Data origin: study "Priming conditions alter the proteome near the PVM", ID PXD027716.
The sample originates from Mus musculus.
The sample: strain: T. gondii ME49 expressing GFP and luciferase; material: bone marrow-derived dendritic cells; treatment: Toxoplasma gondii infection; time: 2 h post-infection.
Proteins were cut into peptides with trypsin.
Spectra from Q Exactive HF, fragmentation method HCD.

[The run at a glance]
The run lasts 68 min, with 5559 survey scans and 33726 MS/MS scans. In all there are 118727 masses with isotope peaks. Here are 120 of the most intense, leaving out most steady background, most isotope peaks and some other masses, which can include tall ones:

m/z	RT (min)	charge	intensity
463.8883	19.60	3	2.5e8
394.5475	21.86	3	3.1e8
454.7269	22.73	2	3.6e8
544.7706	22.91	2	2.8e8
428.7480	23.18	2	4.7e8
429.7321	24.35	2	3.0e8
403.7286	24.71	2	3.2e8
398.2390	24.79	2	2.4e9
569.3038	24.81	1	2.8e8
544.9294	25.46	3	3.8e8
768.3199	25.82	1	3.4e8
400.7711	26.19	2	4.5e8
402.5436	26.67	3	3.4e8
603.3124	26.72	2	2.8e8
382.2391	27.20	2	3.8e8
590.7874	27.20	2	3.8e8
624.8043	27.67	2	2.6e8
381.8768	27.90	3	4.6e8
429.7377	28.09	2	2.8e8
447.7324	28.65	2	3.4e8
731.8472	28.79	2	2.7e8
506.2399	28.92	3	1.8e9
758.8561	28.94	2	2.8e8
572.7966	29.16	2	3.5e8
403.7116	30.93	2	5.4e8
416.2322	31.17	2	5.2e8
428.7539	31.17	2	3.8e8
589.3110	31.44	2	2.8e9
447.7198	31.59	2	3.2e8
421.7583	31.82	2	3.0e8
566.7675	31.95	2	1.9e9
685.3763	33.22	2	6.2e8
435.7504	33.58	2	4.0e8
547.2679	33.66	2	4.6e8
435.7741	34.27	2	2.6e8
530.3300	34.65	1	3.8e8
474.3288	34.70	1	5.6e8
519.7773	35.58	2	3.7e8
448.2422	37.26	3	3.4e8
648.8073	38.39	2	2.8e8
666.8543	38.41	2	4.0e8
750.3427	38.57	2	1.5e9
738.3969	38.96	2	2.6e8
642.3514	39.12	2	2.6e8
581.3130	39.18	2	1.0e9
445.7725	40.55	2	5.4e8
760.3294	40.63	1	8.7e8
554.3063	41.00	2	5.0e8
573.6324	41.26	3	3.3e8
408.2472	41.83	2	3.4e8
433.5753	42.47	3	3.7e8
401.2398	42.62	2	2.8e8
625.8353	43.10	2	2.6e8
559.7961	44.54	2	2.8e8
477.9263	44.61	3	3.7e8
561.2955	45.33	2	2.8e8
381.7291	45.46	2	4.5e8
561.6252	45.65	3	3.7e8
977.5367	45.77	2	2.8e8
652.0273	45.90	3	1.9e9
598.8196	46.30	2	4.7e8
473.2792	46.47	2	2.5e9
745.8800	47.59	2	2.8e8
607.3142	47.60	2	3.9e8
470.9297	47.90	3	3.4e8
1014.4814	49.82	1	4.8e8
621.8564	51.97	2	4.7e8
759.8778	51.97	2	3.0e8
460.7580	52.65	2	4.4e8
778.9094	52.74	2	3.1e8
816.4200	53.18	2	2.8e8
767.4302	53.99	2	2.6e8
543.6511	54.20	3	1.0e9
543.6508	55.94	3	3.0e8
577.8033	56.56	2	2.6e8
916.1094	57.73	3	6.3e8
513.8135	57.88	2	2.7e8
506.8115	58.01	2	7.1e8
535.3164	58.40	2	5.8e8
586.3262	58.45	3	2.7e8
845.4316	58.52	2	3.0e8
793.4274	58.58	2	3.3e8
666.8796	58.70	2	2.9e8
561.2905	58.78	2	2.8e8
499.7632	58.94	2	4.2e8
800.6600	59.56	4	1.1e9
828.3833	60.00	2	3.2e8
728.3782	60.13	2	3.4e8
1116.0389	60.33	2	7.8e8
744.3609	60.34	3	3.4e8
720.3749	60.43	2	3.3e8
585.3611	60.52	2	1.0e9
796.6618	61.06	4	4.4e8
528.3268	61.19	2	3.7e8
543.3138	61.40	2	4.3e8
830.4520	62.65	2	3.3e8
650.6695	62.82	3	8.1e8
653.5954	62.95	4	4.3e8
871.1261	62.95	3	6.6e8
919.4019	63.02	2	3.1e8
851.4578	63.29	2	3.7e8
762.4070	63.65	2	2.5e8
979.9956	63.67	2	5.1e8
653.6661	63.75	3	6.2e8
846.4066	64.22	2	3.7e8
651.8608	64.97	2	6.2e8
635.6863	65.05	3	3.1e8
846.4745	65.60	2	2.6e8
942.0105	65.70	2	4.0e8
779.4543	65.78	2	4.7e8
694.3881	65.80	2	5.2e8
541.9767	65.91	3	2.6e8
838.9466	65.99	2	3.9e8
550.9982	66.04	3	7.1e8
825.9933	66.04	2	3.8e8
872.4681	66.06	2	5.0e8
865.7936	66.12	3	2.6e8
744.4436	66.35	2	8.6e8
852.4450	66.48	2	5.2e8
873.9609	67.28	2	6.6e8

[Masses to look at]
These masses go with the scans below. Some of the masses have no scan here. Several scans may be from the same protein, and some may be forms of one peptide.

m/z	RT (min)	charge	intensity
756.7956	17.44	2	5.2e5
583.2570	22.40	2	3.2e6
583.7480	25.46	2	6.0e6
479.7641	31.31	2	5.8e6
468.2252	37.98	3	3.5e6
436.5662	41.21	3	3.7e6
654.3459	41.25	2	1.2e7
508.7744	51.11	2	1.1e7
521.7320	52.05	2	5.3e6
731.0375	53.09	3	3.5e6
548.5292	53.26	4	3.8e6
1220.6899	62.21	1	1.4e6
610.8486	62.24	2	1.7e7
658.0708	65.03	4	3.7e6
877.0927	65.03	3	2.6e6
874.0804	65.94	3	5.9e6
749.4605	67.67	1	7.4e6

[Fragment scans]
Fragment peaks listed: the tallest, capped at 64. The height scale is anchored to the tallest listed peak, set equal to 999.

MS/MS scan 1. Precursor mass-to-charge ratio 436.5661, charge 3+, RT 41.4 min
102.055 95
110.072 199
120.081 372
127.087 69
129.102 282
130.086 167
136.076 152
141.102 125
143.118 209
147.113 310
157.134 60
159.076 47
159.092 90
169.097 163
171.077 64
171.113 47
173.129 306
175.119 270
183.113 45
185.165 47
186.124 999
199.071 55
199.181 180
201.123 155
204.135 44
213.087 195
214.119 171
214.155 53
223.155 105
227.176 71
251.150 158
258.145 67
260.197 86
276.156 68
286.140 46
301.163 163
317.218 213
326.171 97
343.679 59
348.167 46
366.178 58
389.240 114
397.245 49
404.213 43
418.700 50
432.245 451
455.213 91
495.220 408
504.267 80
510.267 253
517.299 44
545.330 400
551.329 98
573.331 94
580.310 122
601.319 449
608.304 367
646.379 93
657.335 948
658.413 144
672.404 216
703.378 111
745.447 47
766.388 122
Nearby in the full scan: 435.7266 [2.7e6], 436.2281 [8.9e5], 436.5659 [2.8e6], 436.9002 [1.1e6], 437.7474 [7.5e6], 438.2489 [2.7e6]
Peaks accounted for: 147.113: y1 +K, 276.156: y2 +E, 389.240: y3 +I, 504.267: y4 +D, 601.319: y5 +P, 301.163: y5(2+), 251.150: b2 +HI, 366.178: b3 +D, 495.220: b4 +E, 608.304: b5 +I, 129.102: y1-H2O, 130.086: y1-NH3, 258.145: y2-H2O, 348.167: b3-H2O, 223.155: a2, 580.310: a5, 326.171: PDI internal, 455.213: PDIE internal, 102.055: immonium E, 110.072: immonium H
Top candidate: HIDEIVPDIEK 99%
Protein: Interferon-induced very large GTPase 1 (Gvin1, Q80SU7)

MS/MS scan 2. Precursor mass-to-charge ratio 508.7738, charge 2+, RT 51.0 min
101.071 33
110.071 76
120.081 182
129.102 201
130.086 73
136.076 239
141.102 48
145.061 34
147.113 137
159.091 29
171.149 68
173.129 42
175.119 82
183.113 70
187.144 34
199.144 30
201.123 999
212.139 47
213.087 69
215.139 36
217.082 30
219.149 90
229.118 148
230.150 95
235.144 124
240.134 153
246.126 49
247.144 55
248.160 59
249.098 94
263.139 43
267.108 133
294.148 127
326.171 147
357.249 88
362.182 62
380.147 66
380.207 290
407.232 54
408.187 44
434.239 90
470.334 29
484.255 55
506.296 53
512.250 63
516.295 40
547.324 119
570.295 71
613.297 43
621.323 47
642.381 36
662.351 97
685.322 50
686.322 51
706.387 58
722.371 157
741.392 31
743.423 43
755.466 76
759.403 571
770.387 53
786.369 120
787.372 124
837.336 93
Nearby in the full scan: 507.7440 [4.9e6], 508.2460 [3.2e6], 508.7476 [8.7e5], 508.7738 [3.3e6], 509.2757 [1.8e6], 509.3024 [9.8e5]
Peaks accounted for: 147.113: y1 +K, 248.160: y2 +T, 434.239: y3 +W, 547.324: y4 +L, 662.351: y5 +D, 759.403: y6 +P, 380.207: y6(2+), 145.061: b2 +GS, 129.102: y1-H2O, 130.086: y1-NH3, 741.392: y6-H2O, 240.134: b3-H2O, 230.150: a3, 326.171: LPD internal, 512.250: PDLW internal, 613.297: PDLWT internal, 159.091: immonium W
Top candidate: GSLPDLWTK 70%; alternatively GSIPDLWTK 30%
The I/L forms fit the peaks equally well.
Protein: Interferon-induced very large GTPase 1 (Gvin1, Q80SU7)

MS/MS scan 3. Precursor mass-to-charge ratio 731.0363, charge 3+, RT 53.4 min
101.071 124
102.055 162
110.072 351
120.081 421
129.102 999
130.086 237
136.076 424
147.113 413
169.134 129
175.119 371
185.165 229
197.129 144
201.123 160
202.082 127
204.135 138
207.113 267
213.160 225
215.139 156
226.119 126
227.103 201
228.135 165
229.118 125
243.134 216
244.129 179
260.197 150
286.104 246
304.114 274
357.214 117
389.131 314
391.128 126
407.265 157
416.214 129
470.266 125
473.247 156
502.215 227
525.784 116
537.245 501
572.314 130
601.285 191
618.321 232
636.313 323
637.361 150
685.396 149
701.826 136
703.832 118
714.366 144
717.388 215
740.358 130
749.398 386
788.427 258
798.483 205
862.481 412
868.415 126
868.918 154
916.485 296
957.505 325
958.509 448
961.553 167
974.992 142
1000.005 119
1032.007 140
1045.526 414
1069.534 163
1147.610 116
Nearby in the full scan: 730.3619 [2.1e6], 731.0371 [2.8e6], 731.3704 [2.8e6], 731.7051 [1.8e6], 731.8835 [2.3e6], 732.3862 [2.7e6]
Peaks accounted for: 147.113: y1 +K, 260.197: y2 +L, 407.265: y3 +F, 204.135: y3(2+), 637.361: y5 +TE, 703.832: y11(2+), 868.415: y14(2+) +SIE, 1032.007: y17(2+) +DLV, 244.129: b2 +KD, 357.214: b3 +L, 525.784: b9(2+), 129.102: y1-H2O, 130.086: y1-NH3, 1000.005: y17-CH4SO(2+), 226.119: b2-H2O, 227.103: b2-NH3, 101.071: immonium Q, 102.055: immonium E, 110.072: immonium H, 120.081: immonium F, 868.918: y14(2+) isotope
Top candidate: KDLVSIEHQELM(ox)DTEFLK 99%
Protein: Interferon-induced very large GTPase 1 (Gvin1, Q80SU7)

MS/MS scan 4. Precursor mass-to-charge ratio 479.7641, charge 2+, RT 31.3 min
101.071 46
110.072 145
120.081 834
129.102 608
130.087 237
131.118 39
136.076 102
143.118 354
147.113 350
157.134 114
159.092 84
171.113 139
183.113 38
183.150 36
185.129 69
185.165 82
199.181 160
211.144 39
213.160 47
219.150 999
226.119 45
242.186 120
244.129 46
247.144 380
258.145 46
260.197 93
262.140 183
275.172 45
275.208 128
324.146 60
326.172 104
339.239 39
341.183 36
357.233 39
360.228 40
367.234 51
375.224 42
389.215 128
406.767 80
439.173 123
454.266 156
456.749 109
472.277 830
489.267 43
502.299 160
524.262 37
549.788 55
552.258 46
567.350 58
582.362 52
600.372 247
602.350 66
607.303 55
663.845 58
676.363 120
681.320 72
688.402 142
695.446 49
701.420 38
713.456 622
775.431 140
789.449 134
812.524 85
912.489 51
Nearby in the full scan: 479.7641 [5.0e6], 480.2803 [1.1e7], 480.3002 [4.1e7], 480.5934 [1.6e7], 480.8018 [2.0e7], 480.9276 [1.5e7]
Peaks accounted for: 147.113: y1 +K, 260.197: y2 +L, 375.224: y3 +D, 489.267: y4 +N, 602.350: y5 +L, 701.420: y6 +V, 129.102: y1-H2O, 130.087: y1-NH3, 242.186: y2-H2O, 681.320: b6-H2O, 101.071: a1
Top candidate: QEVLNDLK 90%
Protein: Interferon-induced very large GTPase 1 (Gvin1, Q80SU7)
Likely also present: FVIKPIDK, charge 2, m/z 480.30; its peaks: 247.144: b2, 262.140: y2, 360.228: b3, 472.277: y4, 600.372: y5, 713.456: y6, 812.524: y7

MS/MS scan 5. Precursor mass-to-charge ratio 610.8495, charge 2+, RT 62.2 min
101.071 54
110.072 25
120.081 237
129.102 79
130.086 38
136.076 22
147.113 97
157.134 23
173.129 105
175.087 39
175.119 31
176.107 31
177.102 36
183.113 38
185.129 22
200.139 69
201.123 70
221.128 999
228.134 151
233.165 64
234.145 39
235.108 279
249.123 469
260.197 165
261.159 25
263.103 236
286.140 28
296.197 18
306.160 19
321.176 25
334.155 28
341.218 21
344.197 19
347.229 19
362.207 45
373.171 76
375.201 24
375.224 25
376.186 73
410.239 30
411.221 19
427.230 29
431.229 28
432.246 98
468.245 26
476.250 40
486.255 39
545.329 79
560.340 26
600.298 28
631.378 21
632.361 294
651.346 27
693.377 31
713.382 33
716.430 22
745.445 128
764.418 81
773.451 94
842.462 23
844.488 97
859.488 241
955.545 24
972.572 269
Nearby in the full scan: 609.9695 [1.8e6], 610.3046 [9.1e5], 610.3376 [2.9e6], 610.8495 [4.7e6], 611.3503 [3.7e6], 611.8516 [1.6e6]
Peaks accounted for: 147.113: y1 +K, 260.197: y2 +I, 375.224: y3 +D, 432.246: y4 +G, 545.329: y5 +L, 632.361: y6 +S, 745.445: y7 +I, 859.488: y8 +N, 972.572: y9 +L, 249.123: b2 +TF, 362.207: b3 +L, 476.250: b4 +N, 129.102: y1-H2O, 130.086: y1-NH3, 842.462: y8-NH3, 955.545: y9-NH3, 344.197: b3-H2O, 221.128: a2, 173.129: IS-CO internal, 183.113: IS-H2O internal, 200.139: LN-CO internal, 201.123: IS internal, 228.134: LN internal, 233.165: FL-CO internal, 261.159: FL internal, 286.140: LGD internal, 341.218: LNI internal, 373.171: SLGD internal, 375.201: FLN internal, 120.081: immonium F
Top candidate: TFLNISLGDIK 99%
Protein: Interferon-induced very large GTPase 1 (Gvin1, Q80SU7)
Likely also present: DFLAGGVAAAISK, charge 2, m/z 610.34; its peaks: 234.145: y2, 263.103: b2, 347.229: y3, 376.186: b3, 560.340: y6, 716.430: y8, 773.451: y9, 844.488: y10

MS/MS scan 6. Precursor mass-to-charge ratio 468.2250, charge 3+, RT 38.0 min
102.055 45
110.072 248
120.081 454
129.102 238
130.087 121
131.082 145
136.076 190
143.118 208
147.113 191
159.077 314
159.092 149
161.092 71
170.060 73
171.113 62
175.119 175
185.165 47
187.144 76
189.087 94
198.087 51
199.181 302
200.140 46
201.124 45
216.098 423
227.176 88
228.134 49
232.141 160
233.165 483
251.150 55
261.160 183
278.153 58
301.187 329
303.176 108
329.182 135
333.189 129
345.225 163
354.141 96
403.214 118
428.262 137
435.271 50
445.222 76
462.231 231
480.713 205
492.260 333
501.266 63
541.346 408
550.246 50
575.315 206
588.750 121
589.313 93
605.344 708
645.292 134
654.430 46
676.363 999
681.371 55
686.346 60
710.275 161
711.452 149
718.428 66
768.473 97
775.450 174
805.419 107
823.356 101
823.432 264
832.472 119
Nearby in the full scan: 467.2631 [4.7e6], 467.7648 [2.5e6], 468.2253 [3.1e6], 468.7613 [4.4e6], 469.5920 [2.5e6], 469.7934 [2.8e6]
Peaks accounted for: 147.113: y1 +K, 333.189: y2 +W, 550.246: y4 +GC(cam), 710.275: y5 +C(cam), 823.356: y6 +L, 480.713: y7(2+) +H, 588.750: y9(2+) +SE, 645.292: y10(2+) +L, 227.176: b2 +IL, 129.102: y1-H2O, 130.087: y1-NH3, 199.181: a2, 102.055: immonium E, 110.072: immonium H, 159.092: immonium W
Top candidate: ILSEHLC(cam)GC(cam)WK 99%
Protein: Interferon-induced very large GTPase 1 (Gvin1, Q80SU7)
Likely also present: TGGIIM(ox)LGR, charge 2, m/z 467.26; its peaks: 159.077: b2, 175.119: y1, 216.098: b3, 232.141: y2, 329.182: b4, 345.225: y3, 492.260: y4, 605.344: y5, 718.428: y6, 775.450: y7, 832.472: y8

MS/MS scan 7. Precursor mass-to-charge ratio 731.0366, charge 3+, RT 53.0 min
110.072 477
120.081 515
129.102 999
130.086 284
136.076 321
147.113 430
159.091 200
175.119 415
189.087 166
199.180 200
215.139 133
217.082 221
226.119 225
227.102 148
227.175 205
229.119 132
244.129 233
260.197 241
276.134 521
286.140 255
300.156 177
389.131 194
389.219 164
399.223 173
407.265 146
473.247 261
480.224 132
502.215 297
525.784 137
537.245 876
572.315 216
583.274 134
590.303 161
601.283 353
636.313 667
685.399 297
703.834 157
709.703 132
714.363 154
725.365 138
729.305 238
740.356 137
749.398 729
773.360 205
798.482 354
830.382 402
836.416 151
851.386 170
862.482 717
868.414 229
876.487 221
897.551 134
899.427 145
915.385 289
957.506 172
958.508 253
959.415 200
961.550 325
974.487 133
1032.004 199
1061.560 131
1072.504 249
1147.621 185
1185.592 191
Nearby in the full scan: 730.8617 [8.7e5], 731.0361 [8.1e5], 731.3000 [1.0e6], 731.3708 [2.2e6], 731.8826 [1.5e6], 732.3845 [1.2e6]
The same precursor as scan 3 and at about the same time. The peaks in common include that scan's b2, b9(2+), y1, y2, y3, y11(2+), y14(2+) and y17(2+).
Peaks accounted for: 147.113: y1 +K, 260.197: y2 +L, 407.265: y3 +F, 703.834: y11(2+), 868.414: y14(2+) +SIE, 974.487: y16(2+) +LV, 1032.004: y17(2+) +D, 244.129: b2 +KD, 525.784: b9(2+), 590.303: b10(2+) +E, 129.102: y1-H2O, 130.086: y1-NH3, 836.416: y14-CH4SO(2+), 226.119: b2-H2O, 227.102: b2-NH3, 709.703: p-CH4SO(3+), 725.365: p-NH3(3+), 110.072: immonium H, 120.081: immonium F
Top candidate: KDLVSIEHQELM(ox)DTEFLK 99%
Protein: Interferon-induced very large GTPase 1 (Gvin1, Q80SU7)

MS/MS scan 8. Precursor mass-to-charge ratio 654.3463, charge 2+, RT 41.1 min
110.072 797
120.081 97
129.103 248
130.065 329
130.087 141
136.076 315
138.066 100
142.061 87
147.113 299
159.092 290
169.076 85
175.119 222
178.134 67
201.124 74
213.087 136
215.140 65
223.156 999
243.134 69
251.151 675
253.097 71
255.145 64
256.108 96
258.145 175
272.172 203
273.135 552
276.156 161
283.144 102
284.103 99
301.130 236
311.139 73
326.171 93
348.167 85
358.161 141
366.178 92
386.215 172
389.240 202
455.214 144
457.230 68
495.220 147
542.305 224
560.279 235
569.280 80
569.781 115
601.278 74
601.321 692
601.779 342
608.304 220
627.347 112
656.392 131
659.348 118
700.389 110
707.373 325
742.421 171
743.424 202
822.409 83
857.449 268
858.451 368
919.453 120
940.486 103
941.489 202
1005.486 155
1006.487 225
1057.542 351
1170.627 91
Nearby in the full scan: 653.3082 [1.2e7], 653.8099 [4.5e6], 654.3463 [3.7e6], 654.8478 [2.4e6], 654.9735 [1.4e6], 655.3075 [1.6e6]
The same neutral mass as scan 1, in a different charge state and at about the same time. The peaks in common include that scan's b2, b3, b4, b5, y1, y2, y3 and y5.
Peaks accounted for: 147.113: y1 +K, 276.156: y2 +E, 389.240: y3 +I, 601.321: y5 +PD, 700.389: y6 +V, 1057.542: y9 +DEI, 1170.627: y10 +I, 251.151: b2 +HI, 366.178: b3 +D, 495.220: b4 +E, 608.304: b5 +I, 707.373: b6 +V, 919.453: b8 +PD, 129.103: y1-H2O, 130.087: y1-NH3, 258.145: y2-H2O, 348.167: b3-H2O, 223.156: a2, 213.087: PD internal, 215.140: EI-CO internal, 243.134: EI internal, 326.171: PDI internal, 358.161: IDE internal, 455.214: PDIE internal, 457.230: DEIV internal, 110.072: immonium H
Top candidate: HIDEIVPDIEK 99%
Protein: Interferon-induced very large GTPase 1 (Gvin1, Q80SU7)

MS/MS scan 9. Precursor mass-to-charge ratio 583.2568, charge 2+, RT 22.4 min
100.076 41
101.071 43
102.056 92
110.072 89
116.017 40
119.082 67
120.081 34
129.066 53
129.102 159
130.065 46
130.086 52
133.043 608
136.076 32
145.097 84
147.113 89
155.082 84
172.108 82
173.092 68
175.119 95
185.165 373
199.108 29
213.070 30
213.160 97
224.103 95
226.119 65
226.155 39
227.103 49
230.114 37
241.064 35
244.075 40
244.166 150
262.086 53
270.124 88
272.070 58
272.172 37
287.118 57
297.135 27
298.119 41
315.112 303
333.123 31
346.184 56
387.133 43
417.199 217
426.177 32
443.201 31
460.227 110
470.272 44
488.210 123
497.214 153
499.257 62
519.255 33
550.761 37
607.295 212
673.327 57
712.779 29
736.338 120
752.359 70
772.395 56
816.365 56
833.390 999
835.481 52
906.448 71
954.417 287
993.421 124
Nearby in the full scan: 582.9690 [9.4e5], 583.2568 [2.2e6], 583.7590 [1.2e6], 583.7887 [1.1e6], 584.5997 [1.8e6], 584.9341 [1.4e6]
Peaks accounted for: 175.119: y1 +R, 346.184: y3 +GN, 460.227: y4 +N, 607.295: y5 +F, 736.338: y6 +E, 833.390: y7 +P, 417.199: y7(2+), 993.421: y8 +C(cam), 497.214: y8(2+), 173.092: b2 +AT, 333.123: b3 +C(cam), 443.201: y4-NH3, 816.365: y7-NH3, 488.210: y8-H2O(2+), 155.082: b2-H2O, 315.112: b3-H2O, 145.097: a2, 199.108: PE-CO internal, 227.103: PE internal, 244.075: TC(cam)-H2O internal, 262.086: TC(cam) internal, 387.133: C(cam)PE internal, 102.056: immonium E, 120.081: immonium F, 133.043: immonium C(cam)
Top candidate: ATC(cam)PEFNGNR 99%
Protein: Interferon-induced very large GTPase 1 (Gvin1, Q80SU7)

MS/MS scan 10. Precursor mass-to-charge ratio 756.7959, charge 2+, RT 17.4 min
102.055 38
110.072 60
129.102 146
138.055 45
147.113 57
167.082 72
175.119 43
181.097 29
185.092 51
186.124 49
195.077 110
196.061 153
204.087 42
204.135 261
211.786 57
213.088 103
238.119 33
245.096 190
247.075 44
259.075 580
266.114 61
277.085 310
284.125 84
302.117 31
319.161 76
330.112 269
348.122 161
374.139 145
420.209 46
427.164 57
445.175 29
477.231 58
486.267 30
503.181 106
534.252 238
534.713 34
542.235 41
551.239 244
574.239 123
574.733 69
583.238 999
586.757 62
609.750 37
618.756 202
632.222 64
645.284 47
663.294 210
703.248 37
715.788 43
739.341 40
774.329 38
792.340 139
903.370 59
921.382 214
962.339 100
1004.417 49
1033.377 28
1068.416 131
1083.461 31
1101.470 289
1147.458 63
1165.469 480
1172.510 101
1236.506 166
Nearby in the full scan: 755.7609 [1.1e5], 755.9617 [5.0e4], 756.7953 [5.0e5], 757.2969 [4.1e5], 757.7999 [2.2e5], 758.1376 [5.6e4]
Peaks accounted for: 147.113: y1 +K, 204.135: y2 +G, 319.161: y3 +D, 420.209: y4 +T, 477.231: y5 +G, 534.252: y6 +G, 663.294: y7 +E, 792.340: y8 +E, 921.382: y9 +E, 1068.416: y10 +M(ox), 534.713: y10(2+), 1165.469: y11 +P, 583.238: y11(2+), 1236.506: y12 +A, 618.756: y12(2+), 277.085: b2 +EM(ox), 348.122: b3 +A, 445.175: b4 +P, 129.102: y1-H2O, 186.124: y2-H2O, 645.284: y7-H2O, 774.329: y8-H2O, 903.370: y9-H2O, 1004.417: y10-CH4SO, 1101.470: y11-CH4SO, 1147.458: y11-H2O, 551.239: y11-CH4SO(2+), 1172.510: y12-CH4SO, 586.757: y12-CH4SO(2+), 609.750: y12-H2O(2+), 213.088: b2-CH4SO, 259.075: b2-H2O, 284.125: b3-CH4SO, 330.112: b3-H2O, 427.164: b4-H2O, 703.248: b6-H2O, 102.055: a1, 245.096: PM(ox) internal, 374.139: PM(ox)E internal, 503.181: PM(ox)EE internal, 632.222: PM(ox)EEE internal
Top candidate: EM(ox)APM(ox)EEEGGTDGK 99%
Protein: Allergin-1 (Milr1, Q3TB92)

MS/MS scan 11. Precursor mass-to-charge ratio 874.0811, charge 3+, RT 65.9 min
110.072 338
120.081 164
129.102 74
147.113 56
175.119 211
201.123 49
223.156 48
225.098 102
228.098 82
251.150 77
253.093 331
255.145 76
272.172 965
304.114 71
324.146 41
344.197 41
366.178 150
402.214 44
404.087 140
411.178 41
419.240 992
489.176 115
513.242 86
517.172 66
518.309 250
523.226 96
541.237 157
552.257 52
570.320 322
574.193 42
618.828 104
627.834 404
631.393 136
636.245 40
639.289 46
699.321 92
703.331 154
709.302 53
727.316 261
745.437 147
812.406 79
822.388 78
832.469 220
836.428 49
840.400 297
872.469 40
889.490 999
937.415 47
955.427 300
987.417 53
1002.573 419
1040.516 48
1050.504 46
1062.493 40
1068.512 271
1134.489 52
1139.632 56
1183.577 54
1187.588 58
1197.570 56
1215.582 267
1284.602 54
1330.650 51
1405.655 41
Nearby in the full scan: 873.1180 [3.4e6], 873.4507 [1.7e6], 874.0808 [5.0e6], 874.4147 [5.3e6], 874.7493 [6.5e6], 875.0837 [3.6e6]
Peaks accounted for: 175.119: y1 +R, 272.172: y2 +P, 419.240: y3 +F, 518.309: y4 +V, 631.393: y5 +L, 745.437: y6 +N, 832.469: y7 +S, 889.490: y8 +G, 1002.573: y9 +L, 1139.632: y10 +H, 570.320: y10(2+), 627.834: y11(2+) +D, 1405.655: y12 +C(triox), 703.331: y12(2+), 541.237: b6, 727.316: b7 +W, 840.400: b8 +L, 955.427: b9 +D, 1068.512: b10 +L, 1215.582: b11 +F, 255.145: y2-NH3, 402.214: y3-NH3, 872.469: y8-NH3, 618.828: y11-H2O(2+), 228.098: b3-H2O, 523.226: b6-H2O, 709.302: b7-H2O, 822.388: b8-H2O, 937.415: b9-H2O, 1050.504: b10-H2O, 1197.570: b11-H2O, 513.242: a6, 699.321: a7, 812.406: a8, 1040.516: a10, 1187.588: a11, 223.156: HL-CO internal, 225.098: SH internal, 251.150: HL internal, 253.093: DH internal, 324.146: HW internal, 344.197: VFP internal, 366.178: DHL internal, 404.087: C(triox)DH internal, 411.178: SHW internal, 517.172: C(triox)DHL internal, 552.257: HWLD internal, 110.072: immonium H, 120.081: immonium F
Top candidate: GSTASHWLDLFC(triox)DHLGSNLVFPR 90%
Protein: Interferon-induced very large GTPase 1 (Gvin1, Q80SU7)

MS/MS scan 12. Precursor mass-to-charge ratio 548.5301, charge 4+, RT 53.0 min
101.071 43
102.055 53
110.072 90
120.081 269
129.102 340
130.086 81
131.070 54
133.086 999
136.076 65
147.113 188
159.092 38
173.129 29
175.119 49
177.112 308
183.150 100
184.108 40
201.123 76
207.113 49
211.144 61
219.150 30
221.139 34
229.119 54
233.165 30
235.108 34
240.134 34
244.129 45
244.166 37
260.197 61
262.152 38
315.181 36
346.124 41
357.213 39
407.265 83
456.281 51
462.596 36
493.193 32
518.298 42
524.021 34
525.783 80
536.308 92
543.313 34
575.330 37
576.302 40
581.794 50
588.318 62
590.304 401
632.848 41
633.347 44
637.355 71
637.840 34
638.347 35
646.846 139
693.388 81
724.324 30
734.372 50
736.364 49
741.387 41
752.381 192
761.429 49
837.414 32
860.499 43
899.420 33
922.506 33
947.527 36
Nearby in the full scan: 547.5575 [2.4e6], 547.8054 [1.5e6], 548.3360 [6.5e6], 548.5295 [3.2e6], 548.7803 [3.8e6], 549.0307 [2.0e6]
Same neutral mass as scan 7, at another charge and at about the same time. Shared peaks include that scan's b2, b9(2+), b10(2+), y1, y2 and y3.
Peaks accounted for: 147.113: y1 +K, 260.197: y2 +L, 407.265: y3 +F, 536.308: y4 +E, 637.355: y5 +T, 752.381: y6 +D, 899.420: y7 +M(ox), 244.129: b2 +KD, 357.213: b3 +L, 456.281: b4 +V, 543.313: b5 +S, 922.506: b8 +IEH, 525.783: b9(2+) +Q, 590.304: b10(2+) +E, 646.846: b11(2+) +L, 129.102: y1-H2O, 130.086: y1-NH3, 518.298: y4-H2O, 734.372: y6-H2O, 581.794: b10-NH3(2+), 637.840: b11-H2O(2+), 346.124: DTE internal, 493.193: DTEF internal, 101.071: immonium Q, 102.055: immonium E, 110.072: immonium H, 120.081: immonium F, 638.347: b11-H2O(2+) isotope
Top candidate: KDLVSIEHQELM(ox)DTEFLK 99%
Protein: Interferon-induced very large GTPase 1 (Gvin1, Q80SU7)

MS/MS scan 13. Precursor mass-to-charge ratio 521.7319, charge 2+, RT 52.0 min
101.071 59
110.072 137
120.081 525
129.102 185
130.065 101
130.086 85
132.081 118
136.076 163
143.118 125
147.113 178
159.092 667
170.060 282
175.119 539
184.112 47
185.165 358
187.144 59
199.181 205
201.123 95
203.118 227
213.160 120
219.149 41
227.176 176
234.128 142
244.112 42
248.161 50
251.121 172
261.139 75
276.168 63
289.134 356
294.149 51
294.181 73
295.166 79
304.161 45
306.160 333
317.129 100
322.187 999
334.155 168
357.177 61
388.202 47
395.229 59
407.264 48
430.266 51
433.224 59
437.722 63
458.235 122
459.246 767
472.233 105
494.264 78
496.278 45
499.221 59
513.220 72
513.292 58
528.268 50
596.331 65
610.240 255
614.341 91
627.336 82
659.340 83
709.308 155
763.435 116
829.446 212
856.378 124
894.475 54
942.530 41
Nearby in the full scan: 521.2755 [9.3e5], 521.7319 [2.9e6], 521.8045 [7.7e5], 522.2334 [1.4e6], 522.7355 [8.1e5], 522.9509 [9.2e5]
Peaks accounted for: 175.119: y1 +R, 322.187: y2 +F, 459.246: y3 +H, 610.240: y4 +C(triox), 709.308: y5 +V, 856.378: y6 +F, 334.155: b2 +WF, 433.224: b3 +V, 306.160: a2, 513.220: p-NH3(2+), 110.072: immonium H, 120.081: immonium F, 159.092: immonium W
Top candidate: WFVC(triox)HFR 90%
Protein: Interferon-induced very large GTPase 1 (Gvin1, Q80SU7)

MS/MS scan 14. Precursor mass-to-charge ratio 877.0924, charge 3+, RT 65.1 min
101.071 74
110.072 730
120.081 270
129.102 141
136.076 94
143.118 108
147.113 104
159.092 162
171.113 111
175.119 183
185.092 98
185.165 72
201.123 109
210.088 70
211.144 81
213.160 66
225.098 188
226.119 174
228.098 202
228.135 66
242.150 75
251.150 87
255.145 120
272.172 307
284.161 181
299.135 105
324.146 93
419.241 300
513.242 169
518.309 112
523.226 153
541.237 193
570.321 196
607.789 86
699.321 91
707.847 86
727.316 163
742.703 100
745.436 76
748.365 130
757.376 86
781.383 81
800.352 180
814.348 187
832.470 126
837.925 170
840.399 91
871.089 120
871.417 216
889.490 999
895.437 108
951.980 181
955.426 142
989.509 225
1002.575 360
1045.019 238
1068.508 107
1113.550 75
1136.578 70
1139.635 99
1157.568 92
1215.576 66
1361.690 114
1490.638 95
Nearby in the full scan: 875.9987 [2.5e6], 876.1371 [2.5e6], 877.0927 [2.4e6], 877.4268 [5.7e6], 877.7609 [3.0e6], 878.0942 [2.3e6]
Compared with scan 11, this peptide measures about 9.03 Da heavier. Recurring here: scan 11's y3, y4, y6, y7, y8, y9, y10 and y10(2+). Shifted by that mass, divided by the ion's charge: that scan's y12(2+) to 707.847.
Peaks accounted for: 175.119: y1 +R, 272.172: y2 +P, 419.241: y3 +F, 518.309: y4 +V, 745.436: y6 +NL, 832.470: y7 +S, 889.490: y8 +G, 1002.575: y9 +L, 1139.635: y10 +H, 570.321: y10(2+), 707.847: y12(2+) +C(cam)D, 781.383: y13(2+) +F, 837.925: y14(2+) +L, 895.437: y15(2+) +D, 951.980: y16(2+) +L, 1045.019: y17(2+) +W, 1113.550: y18(2+) +H, 541.237: b6, 727.316: b7 +W, 840.399: b8 +L, 955.426: b9 +D, 1068.508: b10 +L, 1215.576: b11 +F, 1490.638: b13 +C(cam)D, 814.348: b14(2+) +H, 255.145: y2-NH3, 228.098: b3-H2O, 299.135: b4-H2O, 523.226: b6-H2O, 513.242: a6, 699.321: a7, 871.089: p-H2O(3+), 871.417: p-NH3(3+), 143.118: LG-CO internal, 171.113: LG internal, 185.165: LV-CO internal, 213.160: LV internal, 225.098: SH internal, 228.135: NL internal, 251.150: HL internal, 324.146: HW internal, 110.072: immonium H, 120.081: immonium F, 159.092: immonium W
Top candidate: GSTASHWLDLFC(cam)DHLGSNLVFPR 99%
Protein: Interferon-induced very large GTPase 1 (Gvin1, Q80SU7)

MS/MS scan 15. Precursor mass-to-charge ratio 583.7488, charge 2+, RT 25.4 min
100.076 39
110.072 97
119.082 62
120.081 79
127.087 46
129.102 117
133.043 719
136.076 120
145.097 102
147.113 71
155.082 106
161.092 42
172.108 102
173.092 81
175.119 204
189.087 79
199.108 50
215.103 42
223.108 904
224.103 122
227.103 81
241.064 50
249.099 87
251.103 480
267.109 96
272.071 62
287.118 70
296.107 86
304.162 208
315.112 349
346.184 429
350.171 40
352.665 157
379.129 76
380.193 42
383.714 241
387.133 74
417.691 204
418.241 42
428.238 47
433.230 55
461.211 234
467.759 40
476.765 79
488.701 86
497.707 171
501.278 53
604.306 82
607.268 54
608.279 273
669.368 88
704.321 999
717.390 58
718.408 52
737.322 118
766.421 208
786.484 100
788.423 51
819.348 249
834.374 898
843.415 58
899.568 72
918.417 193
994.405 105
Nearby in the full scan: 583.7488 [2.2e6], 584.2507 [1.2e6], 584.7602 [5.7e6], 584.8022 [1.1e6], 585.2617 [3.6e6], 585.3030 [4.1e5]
Relative to scan 9, this peptide measures about 0.98 Da heavier. Recurring here: that scan's b2, y1 and y3. Shifted by that mass, divided by the ion's charge: that scan's y4 to 461.211, y5 to 608.279, y6 to 737.322, y7 to 834.374, y7(2+) to 417.691.
Peaks accounted for: 175.119: y1 +R, 346.184: y3 +GN, 461.211: y4 +N(deam), 608.279: y5 +F, 737.322: y6 +E, 834.374: y7 +P, 417.691: y7(2+), 994.405: y8 +C(cam), 497.707: y8(2+), 173.092: b2 +AT, 488.701: y8-H2O(2+), 155.082: b2-H2O, 315.112: b3-H2O, 145.097: a2, 387.133: C(cam)PE internal, 120.081: immonium F, 133.043: immonium C(cam)
Top candidate: ATC(cam)PEFN(deam)GNR 98%
Protein: Interferon-induced very large GTPase 1 (Gvin1, Q80SU7)

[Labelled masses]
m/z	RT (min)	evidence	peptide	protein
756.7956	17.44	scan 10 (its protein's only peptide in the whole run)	EM(ox)APM(ox)EEEGGTDGK	Milr1 (rests on one peptide)
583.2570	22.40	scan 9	ATC(cam)PEFNGNR	Gvin1
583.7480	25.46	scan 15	ATC(cam)PEFN(deam)GNR	Gvin1
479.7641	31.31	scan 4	QEVLNDLK	Gvin1
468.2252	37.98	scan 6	ILSEHLC(cam)GC(cam)WK	Gvin1
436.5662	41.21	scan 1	HIDEIVPDIEK	Gvin1
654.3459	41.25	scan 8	HIDEIVPDIEK	Gvin1
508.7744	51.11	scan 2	GSLPDLWTK (I or L uncertain)	Gvin1
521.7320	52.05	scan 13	WFVC(triox)HFR	Gvin1
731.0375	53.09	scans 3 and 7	KDLVSIEHQELM(ox)DTEFLK	Gvin1
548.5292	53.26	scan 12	KDLVSIEHQELM(ox)DTEFLK	Gvin1
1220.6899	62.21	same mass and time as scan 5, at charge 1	TFLNISLGDIK	Gvin1
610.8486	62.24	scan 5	TFLNISLGDIK	Gvin1
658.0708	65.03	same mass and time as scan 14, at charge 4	GSTASHWLDLFC(cam)DHLGSNLVFPR	Gvin1
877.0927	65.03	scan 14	GSTASHWLDLFC(cam)DHLGSNLVFPR	Gvin1
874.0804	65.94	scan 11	GSTASHWLDLFC(triox)DHLGSNLVFPR	Gvin1
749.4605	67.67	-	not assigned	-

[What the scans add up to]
- Scans 1, 2, 3, 4, 5, 6, 7, 8, 9, 11, 12, 13, 14 and 15: 9 peptides of Interferon-induced very large GTPase 1 (Gvin1, Q80SU7). These scans cover residues 2120-2129, 2182-2192, 2210-2250, 2272-2293, 2386-2392, 2407-2415 and 2419-2426 of its 2427 residues.